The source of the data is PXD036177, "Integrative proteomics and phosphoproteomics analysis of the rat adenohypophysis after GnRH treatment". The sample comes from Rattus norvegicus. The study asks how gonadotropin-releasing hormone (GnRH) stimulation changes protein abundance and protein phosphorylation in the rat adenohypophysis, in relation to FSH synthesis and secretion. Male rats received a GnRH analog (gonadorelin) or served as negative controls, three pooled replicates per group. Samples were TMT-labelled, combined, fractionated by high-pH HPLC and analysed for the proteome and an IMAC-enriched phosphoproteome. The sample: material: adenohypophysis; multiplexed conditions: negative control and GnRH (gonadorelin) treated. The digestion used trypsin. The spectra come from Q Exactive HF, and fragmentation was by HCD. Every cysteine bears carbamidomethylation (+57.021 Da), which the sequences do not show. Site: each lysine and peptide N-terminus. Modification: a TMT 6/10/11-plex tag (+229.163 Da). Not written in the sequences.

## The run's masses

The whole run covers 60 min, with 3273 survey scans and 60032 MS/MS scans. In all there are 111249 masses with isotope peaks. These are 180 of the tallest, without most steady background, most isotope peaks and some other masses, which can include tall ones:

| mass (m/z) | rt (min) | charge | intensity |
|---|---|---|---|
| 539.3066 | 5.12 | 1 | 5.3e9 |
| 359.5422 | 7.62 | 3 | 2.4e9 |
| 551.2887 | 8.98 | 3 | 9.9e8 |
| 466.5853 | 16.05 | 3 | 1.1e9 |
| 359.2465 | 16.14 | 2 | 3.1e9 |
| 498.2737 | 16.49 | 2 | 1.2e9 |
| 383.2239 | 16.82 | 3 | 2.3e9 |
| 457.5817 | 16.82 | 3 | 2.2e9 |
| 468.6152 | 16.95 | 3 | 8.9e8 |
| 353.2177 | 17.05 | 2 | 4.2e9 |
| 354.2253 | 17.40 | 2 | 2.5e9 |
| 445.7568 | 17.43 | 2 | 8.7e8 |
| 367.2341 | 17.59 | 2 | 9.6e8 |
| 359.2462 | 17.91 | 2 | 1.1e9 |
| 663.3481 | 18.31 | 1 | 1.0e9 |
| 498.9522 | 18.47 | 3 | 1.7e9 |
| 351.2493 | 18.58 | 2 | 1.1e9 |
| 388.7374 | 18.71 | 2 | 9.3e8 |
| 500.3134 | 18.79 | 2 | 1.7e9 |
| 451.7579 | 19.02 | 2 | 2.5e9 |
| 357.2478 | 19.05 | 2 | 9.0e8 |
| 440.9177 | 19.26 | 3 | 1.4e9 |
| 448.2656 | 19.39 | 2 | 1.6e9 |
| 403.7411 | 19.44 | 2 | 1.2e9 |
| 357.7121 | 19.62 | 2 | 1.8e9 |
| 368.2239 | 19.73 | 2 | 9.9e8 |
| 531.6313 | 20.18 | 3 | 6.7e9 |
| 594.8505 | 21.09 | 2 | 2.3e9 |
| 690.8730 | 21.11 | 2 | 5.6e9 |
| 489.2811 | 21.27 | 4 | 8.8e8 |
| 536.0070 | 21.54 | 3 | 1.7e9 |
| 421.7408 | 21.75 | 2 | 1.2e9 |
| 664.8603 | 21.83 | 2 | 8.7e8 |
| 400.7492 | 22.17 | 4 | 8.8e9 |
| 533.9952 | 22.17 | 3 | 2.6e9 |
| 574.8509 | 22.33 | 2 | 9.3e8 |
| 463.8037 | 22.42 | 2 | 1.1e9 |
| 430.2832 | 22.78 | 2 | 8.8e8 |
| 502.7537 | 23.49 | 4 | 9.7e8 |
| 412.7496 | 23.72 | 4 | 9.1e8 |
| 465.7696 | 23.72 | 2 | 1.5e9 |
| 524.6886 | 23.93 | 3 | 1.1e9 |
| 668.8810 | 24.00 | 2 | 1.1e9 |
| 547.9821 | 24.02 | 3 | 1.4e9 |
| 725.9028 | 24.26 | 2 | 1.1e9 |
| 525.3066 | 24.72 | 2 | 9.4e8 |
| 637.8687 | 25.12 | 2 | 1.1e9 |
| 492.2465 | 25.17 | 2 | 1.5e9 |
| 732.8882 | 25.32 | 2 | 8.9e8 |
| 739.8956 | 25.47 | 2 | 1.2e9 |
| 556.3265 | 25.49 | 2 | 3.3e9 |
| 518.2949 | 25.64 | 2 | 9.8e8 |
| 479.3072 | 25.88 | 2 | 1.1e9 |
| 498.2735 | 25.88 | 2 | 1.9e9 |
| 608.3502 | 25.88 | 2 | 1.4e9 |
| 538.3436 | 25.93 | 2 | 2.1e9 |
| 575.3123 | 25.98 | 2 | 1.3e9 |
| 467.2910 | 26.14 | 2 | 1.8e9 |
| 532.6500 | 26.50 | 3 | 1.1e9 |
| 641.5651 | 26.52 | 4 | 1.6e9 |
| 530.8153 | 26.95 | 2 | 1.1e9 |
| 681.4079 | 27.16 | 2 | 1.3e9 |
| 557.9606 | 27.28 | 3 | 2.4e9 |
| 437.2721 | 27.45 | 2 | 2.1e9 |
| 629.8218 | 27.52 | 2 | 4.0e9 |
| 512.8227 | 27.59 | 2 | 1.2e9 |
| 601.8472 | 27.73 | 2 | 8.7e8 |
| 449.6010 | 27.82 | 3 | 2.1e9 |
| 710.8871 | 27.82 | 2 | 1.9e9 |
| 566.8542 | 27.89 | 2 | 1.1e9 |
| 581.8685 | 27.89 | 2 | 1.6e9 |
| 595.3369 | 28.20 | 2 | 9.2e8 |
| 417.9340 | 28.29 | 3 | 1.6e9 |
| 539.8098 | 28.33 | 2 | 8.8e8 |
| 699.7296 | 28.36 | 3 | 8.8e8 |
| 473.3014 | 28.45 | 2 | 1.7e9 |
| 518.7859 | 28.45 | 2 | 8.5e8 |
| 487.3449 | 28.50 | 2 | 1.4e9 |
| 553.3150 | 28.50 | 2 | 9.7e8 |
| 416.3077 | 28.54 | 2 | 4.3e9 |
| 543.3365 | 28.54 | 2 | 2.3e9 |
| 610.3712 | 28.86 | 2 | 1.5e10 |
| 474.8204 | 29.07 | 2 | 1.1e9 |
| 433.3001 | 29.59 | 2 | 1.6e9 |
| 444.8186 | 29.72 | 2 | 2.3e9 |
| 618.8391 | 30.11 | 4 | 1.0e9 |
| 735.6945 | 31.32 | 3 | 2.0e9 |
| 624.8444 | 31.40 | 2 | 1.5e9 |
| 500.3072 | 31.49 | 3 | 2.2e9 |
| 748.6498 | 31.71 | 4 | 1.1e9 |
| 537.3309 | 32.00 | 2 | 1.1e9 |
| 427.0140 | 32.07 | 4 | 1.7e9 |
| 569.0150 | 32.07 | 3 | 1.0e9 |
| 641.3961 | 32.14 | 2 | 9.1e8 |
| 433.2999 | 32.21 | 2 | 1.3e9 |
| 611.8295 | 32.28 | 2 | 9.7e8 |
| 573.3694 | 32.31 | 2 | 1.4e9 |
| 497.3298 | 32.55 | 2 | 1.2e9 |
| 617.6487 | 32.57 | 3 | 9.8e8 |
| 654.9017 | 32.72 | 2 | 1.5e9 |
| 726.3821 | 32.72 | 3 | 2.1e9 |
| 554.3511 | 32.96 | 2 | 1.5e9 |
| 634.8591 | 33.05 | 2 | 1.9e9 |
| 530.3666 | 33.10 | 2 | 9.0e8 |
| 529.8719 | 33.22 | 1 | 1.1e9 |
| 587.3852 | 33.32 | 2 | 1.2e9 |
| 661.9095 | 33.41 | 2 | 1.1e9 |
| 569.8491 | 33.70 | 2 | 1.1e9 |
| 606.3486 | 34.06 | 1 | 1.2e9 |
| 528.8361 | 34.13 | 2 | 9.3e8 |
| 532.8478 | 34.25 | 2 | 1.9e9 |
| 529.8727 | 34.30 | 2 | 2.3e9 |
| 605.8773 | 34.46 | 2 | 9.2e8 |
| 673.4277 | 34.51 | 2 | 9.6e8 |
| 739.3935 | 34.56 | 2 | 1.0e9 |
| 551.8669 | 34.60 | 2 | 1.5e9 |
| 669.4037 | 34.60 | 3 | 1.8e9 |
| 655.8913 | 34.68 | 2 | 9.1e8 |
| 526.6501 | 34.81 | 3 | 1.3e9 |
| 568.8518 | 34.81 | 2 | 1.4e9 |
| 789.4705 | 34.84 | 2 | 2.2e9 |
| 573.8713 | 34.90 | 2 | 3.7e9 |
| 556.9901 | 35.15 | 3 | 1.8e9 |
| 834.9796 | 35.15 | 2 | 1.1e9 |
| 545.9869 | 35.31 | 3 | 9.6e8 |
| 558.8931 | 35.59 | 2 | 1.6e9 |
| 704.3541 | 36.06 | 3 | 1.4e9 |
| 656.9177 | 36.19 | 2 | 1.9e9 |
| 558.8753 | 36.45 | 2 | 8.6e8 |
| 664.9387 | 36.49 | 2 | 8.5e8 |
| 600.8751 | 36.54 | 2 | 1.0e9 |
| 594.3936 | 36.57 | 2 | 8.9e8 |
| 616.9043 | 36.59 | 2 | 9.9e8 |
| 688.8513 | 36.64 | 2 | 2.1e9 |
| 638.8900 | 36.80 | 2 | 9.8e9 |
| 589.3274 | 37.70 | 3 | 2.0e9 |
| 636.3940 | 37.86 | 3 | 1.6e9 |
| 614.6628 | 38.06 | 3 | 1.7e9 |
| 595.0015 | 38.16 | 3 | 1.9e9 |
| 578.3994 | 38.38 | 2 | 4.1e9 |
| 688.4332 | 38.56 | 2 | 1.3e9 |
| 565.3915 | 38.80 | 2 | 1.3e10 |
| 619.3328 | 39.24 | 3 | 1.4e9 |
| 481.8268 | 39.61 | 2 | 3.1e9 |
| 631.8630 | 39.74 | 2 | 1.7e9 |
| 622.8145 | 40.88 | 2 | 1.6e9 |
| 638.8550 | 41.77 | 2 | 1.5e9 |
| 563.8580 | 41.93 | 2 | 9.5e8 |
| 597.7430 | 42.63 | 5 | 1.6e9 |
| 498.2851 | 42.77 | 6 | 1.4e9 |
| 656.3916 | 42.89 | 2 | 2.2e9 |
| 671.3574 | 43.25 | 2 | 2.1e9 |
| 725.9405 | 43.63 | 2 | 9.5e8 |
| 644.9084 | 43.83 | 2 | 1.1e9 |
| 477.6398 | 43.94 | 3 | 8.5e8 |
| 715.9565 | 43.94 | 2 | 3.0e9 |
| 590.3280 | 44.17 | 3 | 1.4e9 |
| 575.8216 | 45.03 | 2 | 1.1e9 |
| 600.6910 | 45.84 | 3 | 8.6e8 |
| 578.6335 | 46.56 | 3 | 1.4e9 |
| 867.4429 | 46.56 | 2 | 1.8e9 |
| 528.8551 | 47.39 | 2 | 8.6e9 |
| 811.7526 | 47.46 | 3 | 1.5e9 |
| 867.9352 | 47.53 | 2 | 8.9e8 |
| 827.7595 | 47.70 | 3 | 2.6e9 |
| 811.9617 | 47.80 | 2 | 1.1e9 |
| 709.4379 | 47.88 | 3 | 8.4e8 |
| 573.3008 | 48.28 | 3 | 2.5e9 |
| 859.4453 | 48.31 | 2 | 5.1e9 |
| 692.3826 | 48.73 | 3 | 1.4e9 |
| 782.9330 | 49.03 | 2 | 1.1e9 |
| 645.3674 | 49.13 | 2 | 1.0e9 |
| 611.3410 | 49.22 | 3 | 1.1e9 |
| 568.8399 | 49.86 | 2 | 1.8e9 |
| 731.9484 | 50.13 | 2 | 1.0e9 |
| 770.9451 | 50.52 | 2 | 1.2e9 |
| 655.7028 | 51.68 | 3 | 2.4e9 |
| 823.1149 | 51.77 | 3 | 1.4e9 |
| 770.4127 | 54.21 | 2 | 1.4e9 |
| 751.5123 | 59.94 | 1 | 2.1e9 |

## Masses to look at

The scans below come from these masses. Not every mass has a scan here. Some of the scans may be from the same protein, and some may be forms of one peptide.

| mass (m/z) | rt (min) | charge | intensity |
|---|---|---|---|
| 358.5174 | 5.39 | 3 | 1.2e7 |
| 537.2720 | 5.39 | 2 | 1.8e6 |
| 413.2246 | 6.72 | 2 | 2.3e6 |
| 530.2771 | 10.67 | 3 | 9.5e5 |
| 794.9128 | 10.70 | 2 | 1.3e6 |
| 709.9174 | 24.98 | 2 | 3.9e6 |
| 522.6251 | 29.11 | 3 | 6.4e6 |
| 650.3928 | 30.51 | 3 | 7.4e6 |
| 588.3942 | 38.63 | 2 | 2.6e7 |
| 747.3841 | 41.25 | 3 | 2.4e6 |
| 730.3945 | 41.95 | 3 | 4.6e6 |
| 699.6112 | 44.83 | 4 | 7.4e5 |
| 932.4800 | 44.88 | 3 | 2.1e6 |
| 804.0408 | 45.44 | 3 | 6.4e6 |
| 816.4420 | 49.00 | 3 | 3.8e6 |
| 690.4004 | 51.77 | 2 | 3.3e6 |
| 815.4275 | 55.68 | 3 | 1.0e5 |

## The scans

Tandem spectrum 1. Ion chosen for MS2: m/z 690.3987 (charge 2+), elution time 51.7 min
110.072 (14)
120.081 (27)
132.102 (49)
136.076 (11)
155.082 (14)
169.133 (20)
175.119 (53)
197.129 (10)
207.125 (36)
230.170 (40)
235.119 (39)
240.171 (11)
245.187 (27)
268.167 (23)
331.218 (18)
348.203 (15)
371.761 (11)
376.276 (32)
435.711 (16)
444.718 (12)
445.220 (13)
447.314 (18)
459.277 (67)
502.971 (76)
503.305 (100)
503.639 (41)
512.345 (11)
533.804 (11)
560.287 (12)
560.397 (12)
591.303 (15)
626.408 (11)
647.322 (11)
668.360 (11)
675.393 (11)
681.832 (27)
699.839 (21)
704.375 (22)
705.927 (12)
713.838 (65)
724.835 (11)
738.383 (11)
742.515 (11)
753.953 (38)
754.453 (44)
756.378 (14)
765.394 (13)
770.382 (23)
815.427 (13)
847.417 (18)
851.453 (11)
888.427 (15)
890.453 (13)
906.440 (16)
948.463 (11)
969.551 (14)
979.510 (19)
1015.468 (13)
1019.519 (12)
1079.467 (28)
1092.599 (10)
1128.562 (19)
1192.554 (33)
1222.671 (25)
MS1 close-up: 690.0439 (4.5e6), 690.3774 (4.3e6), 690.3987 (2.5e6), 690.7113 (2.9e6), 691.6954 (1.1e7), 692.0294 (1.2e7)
Marked peaks: y1 (175.119), tag ion (230.170), immonium F (120.081), b4 (704.375), b6 (979.510), b1 (331.218), b3 (591.303), b5 (851.453), b7 (1092.599)
Call: TMEIFQLLR
How sure: 0.90

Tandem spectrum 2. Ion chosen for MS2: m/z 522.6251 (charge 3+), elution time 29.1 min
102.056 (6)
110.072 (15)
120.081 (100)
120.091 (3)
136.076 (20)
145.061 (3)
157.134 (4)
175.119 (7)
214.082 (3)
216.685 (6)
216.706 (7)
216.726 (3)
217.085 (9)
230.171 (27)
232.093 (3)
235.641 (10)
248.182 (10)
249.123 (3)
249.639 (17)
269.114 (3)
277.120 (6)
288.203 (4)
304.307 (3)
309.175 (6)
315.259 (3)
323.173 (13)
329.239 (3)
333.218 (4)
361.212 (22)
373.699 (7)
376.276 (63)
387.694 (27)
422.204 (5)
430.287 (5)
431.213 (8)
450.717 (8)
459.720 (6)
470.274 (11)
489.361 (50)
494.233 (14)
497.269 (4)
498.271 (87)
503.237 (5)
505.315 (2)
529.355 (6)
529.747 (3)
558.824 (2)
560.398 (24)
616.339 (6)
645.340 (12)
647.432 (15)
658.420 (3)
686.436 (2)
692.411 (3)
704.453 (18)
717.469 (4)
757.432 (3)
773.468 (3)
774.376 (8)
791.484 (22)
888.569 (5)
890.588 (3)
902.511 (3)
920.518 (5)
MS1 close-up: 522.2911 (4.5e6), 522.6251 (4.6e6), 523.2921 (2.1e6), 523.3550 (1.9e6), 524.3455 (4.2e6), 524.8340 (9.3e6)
Marked peaks: immonium F (120.081), b2 (498.271), y1 (376.276), y2 (489.361), tag ion (230.171), b4 2+ (387.694), y3 (560.398), b1 (361.212), y6 (791.484), y5 (704.453), b2 2+ (249.639), y4 (647.432), immonium H (110.072), b7-H2O 2+ (494.233), b3 2+ (323.173), b3 (645.340), a2 (470.274), b5 2+ (431.213), b6-H2O 2+ (450.717), b4 (774.376), b6 2+ (459.720), int. FE (277.120), immonium E (102.056), b5-H2O 2+ (422.204), b7 2+ (503.237), a1 (333.218), y6-H2O (773.468), int. SG (145.061), int. SGS (232.093), int. FE-CO (249.123), int. SGS-H2O (214.082), y7-H2O (902.511), b8-H2O 2+ (529.747), y5-H2O (686.436)
Call: MHFESGSALK selected as M+1
How sure: 0.99

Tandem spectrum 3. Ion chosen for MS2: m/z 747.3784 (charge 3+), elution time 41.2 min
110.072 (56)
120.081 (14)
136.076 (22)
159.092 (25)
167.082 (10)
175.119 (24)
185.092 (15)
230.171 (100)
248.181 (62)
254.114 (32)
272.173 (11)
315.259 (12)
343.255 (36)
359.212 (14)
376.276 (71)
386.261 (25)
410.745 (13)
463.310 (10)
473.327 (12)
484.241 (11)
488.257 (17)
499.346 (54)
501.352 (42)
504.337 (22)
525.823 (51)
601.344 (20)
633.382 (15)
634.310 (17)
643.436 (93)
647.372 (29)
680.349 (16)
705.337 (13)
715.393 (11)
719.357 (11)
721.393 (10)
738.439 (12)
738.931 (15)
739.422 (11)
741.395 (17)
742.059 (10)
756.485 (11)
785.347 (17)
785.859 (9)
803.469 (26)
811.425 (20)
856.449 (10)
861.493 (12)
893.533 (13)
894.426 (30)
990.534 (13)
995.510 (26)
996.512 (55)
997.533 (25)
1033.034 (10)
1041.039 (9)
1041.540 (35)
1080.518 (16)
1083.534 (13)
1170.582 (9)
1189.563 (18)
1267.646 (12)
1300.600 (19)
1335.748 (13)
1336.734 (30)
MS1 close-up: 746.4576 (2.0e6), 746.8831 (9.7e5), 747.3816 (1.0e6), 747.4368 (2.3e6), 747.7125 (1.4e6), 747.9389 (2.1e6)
Marked peaks: tag ion (230.171), y4 (643.436), y1 (376.276), immonium H (110.072), b6 (894.426), y5 (803.469), y7 (997.533), immonium W (159.092), immonium Y (136.076), b9 (1300.600), b7 (1080.518), immonium F (120.081)
Call: SQCFAAWYGHCPGLK
How sure: 0.99

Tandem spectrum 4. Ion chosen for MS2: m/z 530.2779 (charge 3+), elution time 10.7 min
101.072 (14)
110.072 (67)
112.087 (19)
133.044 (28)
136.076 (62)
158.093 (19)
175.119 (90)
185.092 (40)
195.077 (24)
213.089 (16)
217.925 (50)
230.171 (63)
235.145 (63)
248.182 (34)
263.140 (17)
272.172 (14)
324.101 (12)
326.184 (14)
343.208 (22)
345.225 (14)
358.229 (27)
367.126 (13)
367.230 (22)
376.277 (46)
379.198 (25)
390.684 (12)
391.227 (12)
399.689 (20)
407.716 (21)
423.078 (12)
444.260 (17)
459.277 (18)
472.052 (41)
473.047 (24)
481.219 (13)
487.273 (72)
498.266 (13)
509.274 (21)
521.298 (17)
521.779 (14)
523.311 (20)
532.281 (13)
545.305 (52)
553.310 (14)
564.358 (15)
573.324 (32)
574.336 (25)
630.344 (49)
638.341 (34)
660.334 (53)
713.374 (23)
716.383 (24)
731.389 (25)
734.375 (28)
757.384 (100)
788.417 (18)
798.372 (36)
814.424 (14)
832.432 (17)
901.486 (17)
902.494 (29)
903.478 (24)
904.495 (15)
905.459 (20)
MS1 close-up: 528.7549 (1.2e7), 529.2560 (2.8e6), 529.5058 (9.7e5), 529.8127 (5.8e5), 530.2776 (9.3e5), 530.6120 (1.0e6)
Marked peaks: y7 (757.384), y1 (175.119), tag ion (230.171), y6 (660.334), y5 (545.305), b4 (630.344), b3 (573.324), b1 (358.229), b5 (731.389), y7 2+ (379.198), b5-H2O (713.374), y3 (343.208), immonium R-NH3 (112.087), y1-NH3 (158.093), y4 (444.260), b6 (832.432), immonium Q (101.072), y3-NH3 (326.184), b6-H2O (814.424)
Call: QSQGTTPDTTPAR
How sure: 0.99

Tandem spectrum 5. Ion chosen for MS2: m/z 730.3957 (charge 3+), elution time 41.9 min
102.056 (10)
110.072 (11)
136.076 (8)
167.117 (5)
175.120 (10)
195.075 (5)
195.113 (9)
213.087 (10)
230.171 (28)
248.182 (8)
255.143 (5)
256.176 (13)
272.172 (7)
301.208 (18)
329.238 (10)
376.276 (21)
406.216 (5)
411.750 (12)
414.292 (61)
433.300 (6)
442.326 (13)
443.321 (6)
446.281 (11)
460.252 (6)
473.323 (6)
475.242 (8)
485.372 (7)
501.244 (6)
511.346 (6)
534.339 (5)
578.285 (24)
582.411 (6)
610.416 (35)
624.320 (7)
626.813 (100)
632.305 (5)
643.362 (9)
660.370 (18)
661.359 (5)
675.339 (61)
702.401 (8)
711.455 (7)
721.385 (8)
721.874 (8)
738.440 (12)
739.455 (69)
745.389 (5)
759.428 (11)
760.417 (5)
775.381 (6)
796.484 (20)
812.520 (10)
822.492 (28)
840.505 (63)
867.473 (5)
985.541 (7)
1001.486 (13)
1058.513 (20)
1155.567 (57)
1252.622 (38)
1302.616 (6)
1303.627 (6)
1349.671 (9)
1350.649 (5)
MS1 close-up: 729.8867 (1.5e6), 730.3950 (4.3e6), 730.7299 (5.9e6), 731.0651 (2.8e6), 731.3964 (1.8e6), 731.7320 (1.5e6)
Marked peaks: y12 2+ (626.813), b5 (739.455), b6 (840.505), b2 (414.292), y13 2+ (675.339), y11 (1155.567), y12 (1252.622), b4 (610.416), tag ion (230.171), b6-H2O (822.492), y11 2+ (578.285), y10 (1058.513), y6 (660.370), b1 (301.208), y9 (1001.486), immonium E (102.056), y1 (175.120), int. PP (195.113), y13 (1349.671), y2 (272.172), b3 (511.346), y9 2+ (501.244), y4 (460.252), int. PP-CO (167.117), y2-NH3 (255.143)
Call: ALPVETPPPGPEDSLSTPR
How sure: 0.99

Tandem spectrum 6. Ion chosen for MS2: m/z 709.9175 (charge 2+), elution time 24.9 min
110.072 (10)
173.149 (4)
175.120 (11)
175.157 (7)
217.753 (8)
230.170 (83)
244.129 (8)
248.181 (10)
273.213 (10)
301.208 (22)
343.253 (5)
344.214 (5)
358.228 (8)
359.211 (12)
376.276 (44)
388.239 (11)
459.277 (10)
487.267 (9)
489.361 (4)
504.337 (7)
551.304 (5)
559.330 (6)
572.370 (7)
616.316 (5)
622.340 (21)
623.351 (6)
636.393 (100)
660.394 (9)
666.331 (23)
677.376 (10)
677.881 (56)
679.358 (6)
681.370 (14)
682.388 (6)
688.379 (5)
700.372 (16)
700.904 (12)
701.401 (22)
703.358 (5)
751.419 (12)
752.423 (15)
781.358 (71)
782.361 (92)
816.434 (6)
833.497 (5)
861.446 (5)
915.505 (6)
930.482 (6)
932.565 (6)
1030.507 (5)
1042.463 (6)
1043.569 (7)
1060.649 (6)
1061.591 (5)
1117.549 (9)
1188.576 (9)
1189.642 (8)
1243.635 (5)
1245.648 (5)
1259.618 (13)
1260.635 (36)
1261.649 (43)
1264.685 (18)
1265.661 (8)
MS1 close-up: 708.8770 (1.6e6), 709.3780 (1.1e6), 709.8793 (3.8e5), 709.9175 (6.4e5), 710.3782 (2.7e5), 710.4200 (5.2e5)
Marked peaks: tag ion (230.170), y1 (376.276), precursor-NH3 2+ (701.401), b4 (700.372), b1 (359.211), precursor-H2O 2+ (700.904), a2 (459.277), b2 (487.267), b7 (1043.569), b6 (930.482), y6 (932.565), y5 (833.497), y2 (489.361)
Call: EQVNTELK
How sure: 0.75
Close rivals: EQESLVQK, probability 0.10; other, probability 0.15

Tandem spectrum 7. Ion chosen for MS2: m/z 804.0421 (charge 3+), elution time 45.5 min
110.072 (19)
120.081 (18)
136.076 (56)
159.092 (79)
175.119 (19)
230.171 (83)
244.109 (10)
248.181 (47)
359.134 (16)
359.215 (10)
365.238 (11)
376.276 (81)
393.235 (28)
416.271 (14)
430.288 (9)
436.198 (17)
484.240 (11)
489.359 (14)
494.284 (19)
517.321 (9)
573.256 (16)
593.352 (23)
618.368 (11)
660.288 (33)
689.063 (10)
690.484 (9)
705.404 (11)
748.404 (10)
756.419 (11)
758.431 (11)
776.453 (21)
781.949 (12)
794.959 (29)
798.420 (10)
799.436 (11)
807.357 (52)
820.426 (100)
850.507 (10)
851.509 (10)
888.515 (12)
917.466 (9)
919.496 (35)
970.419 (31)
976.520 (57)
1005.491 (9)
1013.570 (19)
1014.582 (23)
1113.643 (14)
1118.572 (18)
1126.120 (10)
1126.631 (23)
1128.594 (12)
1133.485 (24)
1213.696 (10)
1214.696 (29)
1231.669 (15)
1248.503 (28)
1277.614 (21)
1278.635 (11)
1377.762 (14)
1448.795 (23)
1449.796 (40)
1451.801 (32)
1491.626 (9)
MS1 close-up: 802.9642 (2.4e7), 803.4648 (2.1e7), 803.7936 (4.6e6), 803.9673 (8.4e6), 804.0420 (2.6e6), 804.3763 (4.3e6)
Marked peaks: b6 (820.426), tag ion (230.171), immonium W (159.092), b8 (976.520), immonium Y (136.076), y6 (807.357), b7 (919.496), y5 (660.288), y7 (970.419), y9 (1248.503), y8 (1133.485), b10 (1277.614), y1 (175.119), immonium H (110.072), immonium F (120.081), y3 (436.198), int. GWD (359.134), y4 (573.256), b5 (705.404), b4 (618.368), int. GW (244.109), y11 (1491.626), b3 (517.321), b2 (430.288)
Call: SLSTSDVGWDYYFSHTCR
How sure: 0.99

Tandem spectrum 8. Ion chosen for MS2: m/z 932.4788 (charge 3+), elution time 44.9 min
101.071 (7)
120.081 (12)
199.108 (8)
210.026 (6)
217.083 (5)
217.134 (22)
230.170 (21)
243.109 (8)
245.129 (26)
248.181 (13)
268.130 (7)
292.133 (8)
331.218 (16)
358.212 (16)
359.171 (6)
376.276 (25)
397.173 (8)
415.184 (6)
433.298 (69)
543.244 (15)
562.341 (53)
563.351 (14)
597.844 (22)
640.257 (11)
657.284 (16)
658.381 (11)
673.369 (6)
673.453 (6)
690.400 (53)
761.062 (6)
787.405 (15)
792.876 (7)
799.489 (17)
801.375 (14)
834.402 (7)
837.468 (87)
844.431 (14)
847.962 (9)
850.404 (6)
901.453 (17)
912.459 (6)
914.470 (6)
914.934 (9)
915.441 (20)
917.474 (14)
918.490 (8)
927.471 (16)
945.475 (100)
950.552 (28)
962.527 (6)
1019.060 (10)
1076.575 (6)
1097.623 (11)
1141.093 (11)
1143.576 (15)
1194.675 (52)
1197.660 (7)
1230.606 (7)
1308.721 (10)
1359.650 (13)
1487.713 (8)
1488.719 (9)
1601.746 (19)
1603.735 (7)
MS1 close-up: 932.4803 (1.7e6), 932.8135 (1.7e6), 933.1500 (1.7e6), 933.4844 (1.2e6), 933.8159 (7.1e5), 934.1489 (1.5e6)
Marked peaks: b7 (945.475), y5 (837.468), y2 (433.298), y3 (562.341), y4 (690.400), y8 (1194.675), y6 (950.552), int. PF (245.129), y1 (376.276), y8 2+ (597.844), int. PF-CO (217.134), tag ion (230.170), b13 (1601.746), int. PTSEQN (657.284), b7-H2O (927.471), b1 (331.218), int. PFL (358.212), b9 (1143.576), b5 (787.405), int. PTSEQ (543.244), b6 (844.431), y14-NH3 2+ (917.474), b11 (1359.650), immonium F (120.081), y7 (1097.623), y9 (1308.721), b12 13C (1488.719), int. QN (243.109), b12 (1487.713), int. PT (199.108), b10 (1230.606), immonium Q (101.071), int. PTSE (415.184), y4-NH3 (673.369), int. NPF (359.171), int. SE (217.083)
Call: TPTEEGTPTSEQNPFLFQEGK
How sure: 0.99

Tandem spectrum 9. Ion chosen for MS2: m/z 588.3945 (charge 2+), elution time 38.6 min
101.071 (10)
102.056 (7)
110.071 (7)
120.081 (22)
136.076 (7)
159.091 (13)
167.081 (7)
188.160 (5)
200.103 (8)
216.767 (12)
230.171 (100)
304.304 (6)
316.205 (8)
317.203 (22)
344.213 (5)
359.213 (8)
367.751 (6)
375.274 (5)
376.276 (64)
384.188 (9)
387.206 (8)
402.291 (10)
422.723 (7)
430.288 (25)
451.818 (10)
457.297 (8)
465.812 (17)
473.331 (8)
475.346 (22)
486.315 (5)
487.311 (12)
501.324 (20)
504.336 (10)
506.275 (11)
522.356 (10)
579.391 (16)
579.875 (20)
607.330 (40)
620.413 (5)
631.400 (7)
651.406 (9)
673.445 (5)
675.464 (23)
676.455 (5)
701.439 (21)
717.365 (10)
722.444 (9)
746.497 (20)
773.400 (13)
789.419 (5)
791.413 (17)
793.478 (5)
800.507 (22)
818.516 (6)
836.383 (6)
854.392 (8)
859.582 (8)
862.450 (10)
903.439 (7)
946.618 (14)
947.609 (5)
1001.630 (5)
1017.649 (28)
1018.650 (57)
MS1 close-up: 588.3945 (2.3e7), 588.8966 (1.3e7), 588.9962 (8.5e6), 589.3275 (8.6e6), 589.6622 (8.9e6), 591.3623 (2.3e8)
Marked peaks: tag ion (230.171), y1 (376.276), b2 (430.288), y4 (675.464), b6 (800.507), y2 (475.346), b1 (317.203), b5 (701.439), precursor-NH3 2+ (579.875), y5 (746.497), b3 (501.324), precursor-H2O 2+ (579.391), a2 (402.291), a3 (473.331), y6 (859.582), a5 (673.445)
Call: SIASLVK
How sure: 0.55
Close rivals: SLASLVK, probability 0.05; other, probability 0.40

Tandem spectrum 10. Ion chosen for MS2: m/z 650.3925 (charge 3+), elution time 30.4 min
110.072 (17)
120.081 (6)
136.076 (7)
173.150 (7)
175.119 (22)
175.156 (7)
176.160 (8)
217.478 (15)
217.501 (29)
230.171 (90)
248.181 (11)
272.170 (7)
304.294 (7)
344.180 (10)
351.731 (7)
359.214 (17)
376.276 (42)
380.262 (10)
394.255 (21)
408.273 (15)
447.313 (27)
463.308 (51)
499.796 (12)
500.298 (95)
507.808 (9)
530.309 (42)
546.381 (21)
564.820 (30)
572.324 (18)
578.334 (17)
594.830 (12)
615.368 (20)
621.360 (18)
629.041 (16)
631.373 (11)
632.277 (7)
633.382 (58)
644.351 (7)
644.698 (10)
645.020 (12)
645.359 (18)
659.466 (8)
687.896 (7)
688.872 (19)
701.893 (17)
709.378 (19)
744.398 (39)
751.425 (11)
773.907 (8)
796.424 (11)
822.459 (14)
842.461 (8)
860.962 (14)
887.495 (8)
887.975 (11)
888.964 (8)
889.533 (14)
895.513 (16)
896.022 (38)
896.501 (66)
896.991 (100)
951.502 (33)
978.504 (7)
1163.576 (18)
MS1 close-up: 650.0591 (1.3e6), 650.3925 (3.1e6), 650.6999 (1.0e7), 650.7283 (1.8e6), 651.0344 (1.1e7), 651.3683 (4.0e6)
Marked peaks: tag ion (230.171), y1 (376.276), b5 2+ (530.309), y2 (447.313), y3 (546.381), b7 2+ (645.359), b8 2+ (701.893), b3 2+ (408.273), b6 2+ (594.830), b9 2+ (751.425), y4 (659.466)
Call: VEKEDETLVAK selected as M+1
How sure: 0.98

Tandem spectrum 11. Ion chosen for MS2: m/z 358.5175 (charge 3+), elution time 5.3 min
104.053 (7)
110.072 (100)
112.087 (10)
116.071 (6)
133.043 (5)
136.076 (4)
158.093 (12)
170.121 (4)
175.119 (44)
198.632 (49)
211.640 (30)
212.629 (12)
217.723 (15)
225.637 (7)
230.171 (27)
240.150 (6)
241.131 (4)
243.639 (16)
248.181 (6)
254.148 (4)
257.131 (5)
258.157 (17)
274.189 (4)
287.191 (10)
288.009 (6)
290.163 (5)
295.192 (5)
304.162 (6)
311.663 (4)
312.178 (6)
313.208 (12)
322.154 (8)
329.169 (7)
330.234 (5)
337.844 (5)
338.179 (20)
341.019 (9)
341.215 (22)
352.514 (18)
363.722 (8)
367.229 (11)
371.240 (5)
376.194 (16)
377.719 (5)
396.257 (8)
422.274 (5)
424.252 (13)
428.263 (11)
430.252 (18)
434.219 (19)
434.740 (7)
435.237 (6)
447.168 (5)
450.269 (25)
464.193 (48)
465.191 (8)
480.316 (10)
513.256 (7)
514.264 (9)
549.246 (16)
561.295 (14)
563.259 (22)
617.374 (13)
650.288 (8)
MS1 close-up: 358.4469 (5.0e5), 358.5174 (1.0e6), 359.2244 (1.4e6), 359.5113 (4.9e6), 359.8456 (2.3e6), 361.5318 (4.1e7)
Marked peaks: immonium H (110.072), y1 (175.119), tag ion (230.171), y3 (434.219), precursor-H2O 3+ (352.514), y4 (549.246), b2 (424.252), b2 2+ (212.629), y1-NH3 (158.093), immonium R-NH3 (112.087), b1 (287.191), a2 (396.257), y5 (650.288), immonium C(cam) (133.043), b4-H2O 2+ (311.663), b3-H2O 2+ (254.148), y2 (274.189)
Call: GHTDCVR
How sure: 0.99

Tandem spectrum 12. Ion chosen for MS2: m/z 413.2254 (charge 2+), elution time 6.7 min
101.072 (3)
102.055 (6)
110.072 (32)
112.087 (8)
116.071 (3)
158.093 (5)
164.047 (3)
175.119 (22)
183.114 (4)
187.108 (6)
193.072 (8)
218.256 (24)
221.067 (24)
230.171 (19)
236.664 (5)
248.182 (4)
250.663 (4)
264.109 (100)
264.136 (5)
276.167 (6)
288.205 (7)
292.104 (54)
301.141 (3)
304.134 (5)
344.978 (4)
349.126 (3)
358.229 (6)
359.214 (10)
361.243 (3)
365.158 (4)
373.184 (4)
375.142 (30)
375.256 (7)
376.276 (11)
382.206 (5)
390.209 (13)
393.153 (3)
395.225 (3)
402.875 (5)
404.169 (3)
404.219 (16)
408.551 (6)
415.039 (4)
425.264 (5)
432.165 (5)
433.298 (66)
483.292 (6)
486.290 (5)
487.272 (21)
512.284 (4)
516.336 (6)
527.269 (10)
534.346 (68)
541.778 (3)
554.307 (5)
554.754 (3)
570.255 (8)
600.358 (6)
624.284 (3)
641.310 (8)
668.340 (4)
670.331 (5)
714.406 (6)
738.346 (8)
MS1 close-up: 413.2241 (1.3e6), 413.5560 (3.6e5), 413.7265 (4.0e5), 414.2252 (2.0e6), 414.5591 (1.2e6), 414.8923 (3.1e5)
Marked peaks: nothing assigned
Call: no reliable match

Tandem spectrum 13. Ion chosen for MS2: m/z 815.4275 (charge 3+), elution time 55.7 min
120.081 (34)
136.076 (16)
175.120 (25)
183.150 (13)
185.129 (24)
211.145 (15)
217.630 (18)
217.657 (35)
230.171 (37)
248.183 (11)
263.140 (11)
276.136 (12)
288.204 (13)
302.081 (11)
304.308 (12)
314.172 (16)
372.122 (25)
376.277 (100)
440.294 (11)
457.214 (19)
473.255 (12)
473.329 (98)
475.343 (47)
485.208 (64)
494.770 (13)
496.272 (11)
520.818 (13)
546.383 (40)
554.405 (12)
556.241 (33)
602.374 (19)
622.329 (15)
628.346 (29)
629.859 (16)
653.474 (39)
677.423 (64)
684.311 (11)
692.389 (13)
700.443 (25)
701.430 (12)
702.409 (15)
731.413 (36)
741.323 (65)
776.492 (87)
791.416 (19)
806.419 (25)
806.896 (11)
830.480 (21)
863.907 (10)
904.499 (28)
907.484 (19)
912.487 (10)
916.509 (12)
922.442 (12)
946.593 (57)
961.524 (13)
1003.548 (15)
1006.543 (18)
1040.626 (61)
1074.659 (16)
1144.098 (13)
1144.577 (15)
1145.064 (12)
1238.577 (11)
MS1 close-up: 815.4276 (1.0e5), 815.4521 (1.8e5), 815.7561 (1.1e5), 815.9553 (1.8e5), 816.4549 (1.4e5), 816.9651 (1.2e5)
Marked peaks: nothing assigned
Call: no reliable match
Part of the spectrum fits: DLYANTVLSGGTTMYPGIADR (3+, m/z 815.42): y1 (175.120), y6 (628.346), b5 (806.419), y8 (922.442), b7 (1006.543), y12 (1238.577)

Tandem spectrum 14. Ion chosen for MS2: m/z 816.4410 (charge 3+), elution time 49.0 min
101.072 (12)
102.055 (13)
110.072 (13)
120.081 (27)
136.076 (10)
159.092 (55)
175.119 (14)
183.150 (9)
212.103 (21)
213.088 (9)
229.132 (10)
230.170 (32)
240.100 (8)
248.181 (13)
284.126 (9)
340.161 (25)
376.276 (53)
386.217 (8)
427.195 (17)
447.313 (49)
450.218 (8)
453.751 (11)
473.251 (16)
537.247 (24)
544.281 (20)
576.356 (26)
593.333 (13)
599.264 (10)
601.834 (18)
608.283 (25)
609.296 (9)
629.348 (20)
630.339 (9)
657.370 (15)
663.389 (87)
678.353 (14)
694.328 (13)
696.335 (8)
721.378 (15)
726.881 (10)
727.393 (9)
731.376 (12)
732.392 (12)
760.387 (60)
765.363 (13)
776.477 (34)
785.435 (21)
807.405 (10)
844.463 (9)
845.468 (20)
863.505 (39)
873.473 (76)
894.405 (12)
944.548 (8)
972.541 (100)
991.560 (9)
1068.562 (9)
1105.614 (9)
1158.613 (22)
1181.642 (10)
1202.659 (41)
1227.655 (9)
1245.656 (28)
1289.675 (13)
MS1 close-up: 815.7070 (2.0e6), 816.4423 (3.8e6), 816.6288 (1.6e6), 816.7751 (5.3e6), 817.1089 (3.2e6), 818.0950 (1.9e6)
Marked peaks: b7 (972.541), y4 (663.389), b6 (873.473), b5 (760.387), immonium W (159.092), y1 (376.276), y2 (447.313), y9 (1202.659), y6 (863.505), y5 (776.477), tag ion (230.170), b9 (1245.656), y3 (576.356), int. PNQ (340.161), b8 (1158.613), int. PN (212.103), b4 (629.348), y9 2+ (601.834), int. SPNQ (427.195), immonium E (102.055), a5 (732.392), immonium Q (101.072), y13 2+ (844.463), y8 (1105.614), y7 (991.560), a7 (944.548)
Call: DNLGMLVWSPNQSLSEAK
How sure: 0.99

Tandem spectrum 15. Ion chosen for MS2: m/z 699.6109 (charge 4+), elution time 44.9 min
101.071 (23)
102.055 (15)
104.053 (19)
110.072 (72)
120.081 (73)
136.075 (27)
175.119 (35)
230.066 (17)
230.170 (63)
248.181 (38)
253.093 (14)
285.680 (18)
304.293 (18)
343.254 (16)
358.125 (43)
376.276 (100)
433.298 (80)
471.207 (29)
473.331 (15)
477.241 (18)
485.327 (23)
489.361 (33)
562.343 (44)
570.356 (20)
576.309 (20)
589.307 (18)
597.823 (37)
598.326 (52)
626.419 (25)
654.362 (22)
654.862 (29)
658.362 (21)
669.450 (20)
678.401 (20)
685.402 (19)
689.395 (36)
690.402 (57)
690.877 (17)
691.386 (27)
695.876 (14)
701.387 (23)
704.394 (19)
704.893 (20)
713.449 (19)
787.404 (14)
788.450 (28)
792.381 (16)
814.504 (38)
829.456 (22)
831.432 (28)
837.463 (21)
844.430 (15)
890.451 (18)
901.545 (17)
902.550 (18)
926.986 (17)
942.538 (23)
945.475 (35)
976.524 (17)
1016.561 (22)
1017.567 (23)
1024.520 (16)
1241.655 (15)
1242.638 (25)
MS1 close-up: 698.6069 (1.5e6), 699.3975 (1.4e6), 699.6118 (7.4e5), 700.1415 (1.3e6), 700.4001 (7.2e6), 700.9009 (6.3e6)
Same neutral mass as scan 8, in a different charge state and at about the same time. Recurring here: scan 8's b5, b6, b7, y1, y2, y3, y4 and y5.
Marked peaks: y1 (376.276), y2 (433.298), immonium F (120.081), tag ion (230.170), y4 (690.402), y3 (562.343), b7 (945.475), y9 2+ (654.862), immonium Q (101.071), y5 (837.463), b4 (658.362), b8-H2O (1024.520), immonium E (102.055), b6 (844.430), b5 (787.404)
Call: TPTEEGTPTSEQNPFLFQEGK
How sure: 0.99

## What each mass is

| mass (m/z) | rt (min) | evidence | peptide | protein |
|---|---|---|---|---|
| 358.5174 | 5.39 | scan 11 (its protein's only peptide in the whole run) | GHTDCVR | Cttnbp2 (rests on one peptide) |
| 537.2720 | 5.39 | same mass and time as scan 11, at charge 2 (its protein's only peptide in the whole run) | GHTDCVR | Cttnbp2 (rests on one peptide) |
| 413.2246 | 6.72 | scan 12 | unassigned | - |
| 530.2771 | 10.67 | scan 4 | QSQGTTPDTTPAR | Ank2 |
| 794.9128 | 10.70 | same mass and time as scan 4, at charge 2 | QSQGTTPDTTPAR | Ank2 |
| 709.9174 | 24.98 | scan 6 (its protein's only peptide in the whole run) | EQVNTELK (uncertain) | Ncoa6, if the peptide is right (rests on one peptide) |
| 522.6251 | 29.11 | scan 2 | MHFESGSALK selected as M+1 | Uchl3 |
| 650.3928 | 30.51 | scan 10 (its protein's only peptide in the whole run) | VEKEDETLVAK selected as M+1 | Selenoo (rests on one peptide) |
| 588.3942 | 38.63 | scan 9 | SIASLVK (uncertain) | REST corepressor 1 (Predicted), isoform CRA_b (A6KBP7), if the peptide is right |
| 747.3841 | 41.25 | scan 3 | SQCFAAWYGHCPGLK | Pdhb |
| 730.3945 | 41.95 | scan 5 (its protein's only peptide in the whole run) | ALPVETPPPGPEDSLSTPR | Selenoo (rests on one peptide) |
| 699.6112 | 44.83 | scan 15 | TPTEEGTPTSEQNPFLFQEGK | Ank2 |
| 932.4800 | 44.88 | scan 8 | TPTEEGTPTSEQNPFLFQEGK | Ank2 |
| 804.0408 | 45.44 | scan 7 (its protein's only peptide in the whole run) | SLSTSDVGWDYYFSHTCR | Paep (rests on one peptide) |
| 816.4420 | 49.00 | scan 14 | DNLGMLVWSPNQSLSEAK | REST corepressor 1 (Predicted), isoform CRA_b (A6KBP7) |
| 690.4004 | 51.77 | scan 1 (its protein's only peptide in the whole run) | TMEIFQLLR | Med30 (rests on one peptide) |
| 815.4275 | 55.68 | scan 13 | unassigned | - |

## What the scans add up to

- Scans 4, 8 and 15: 2 peptides of Ankyrin 2 (Ank2, A0A0G2KAS9). These scans cover residues 3085-3118 of its 4013 residues.
- Scans 5 and 10: 2 peptides of Selenoprotein O (Selenoo, B2GVA1). These scans cover residues 58-76 and 434-444 of its 666 residues.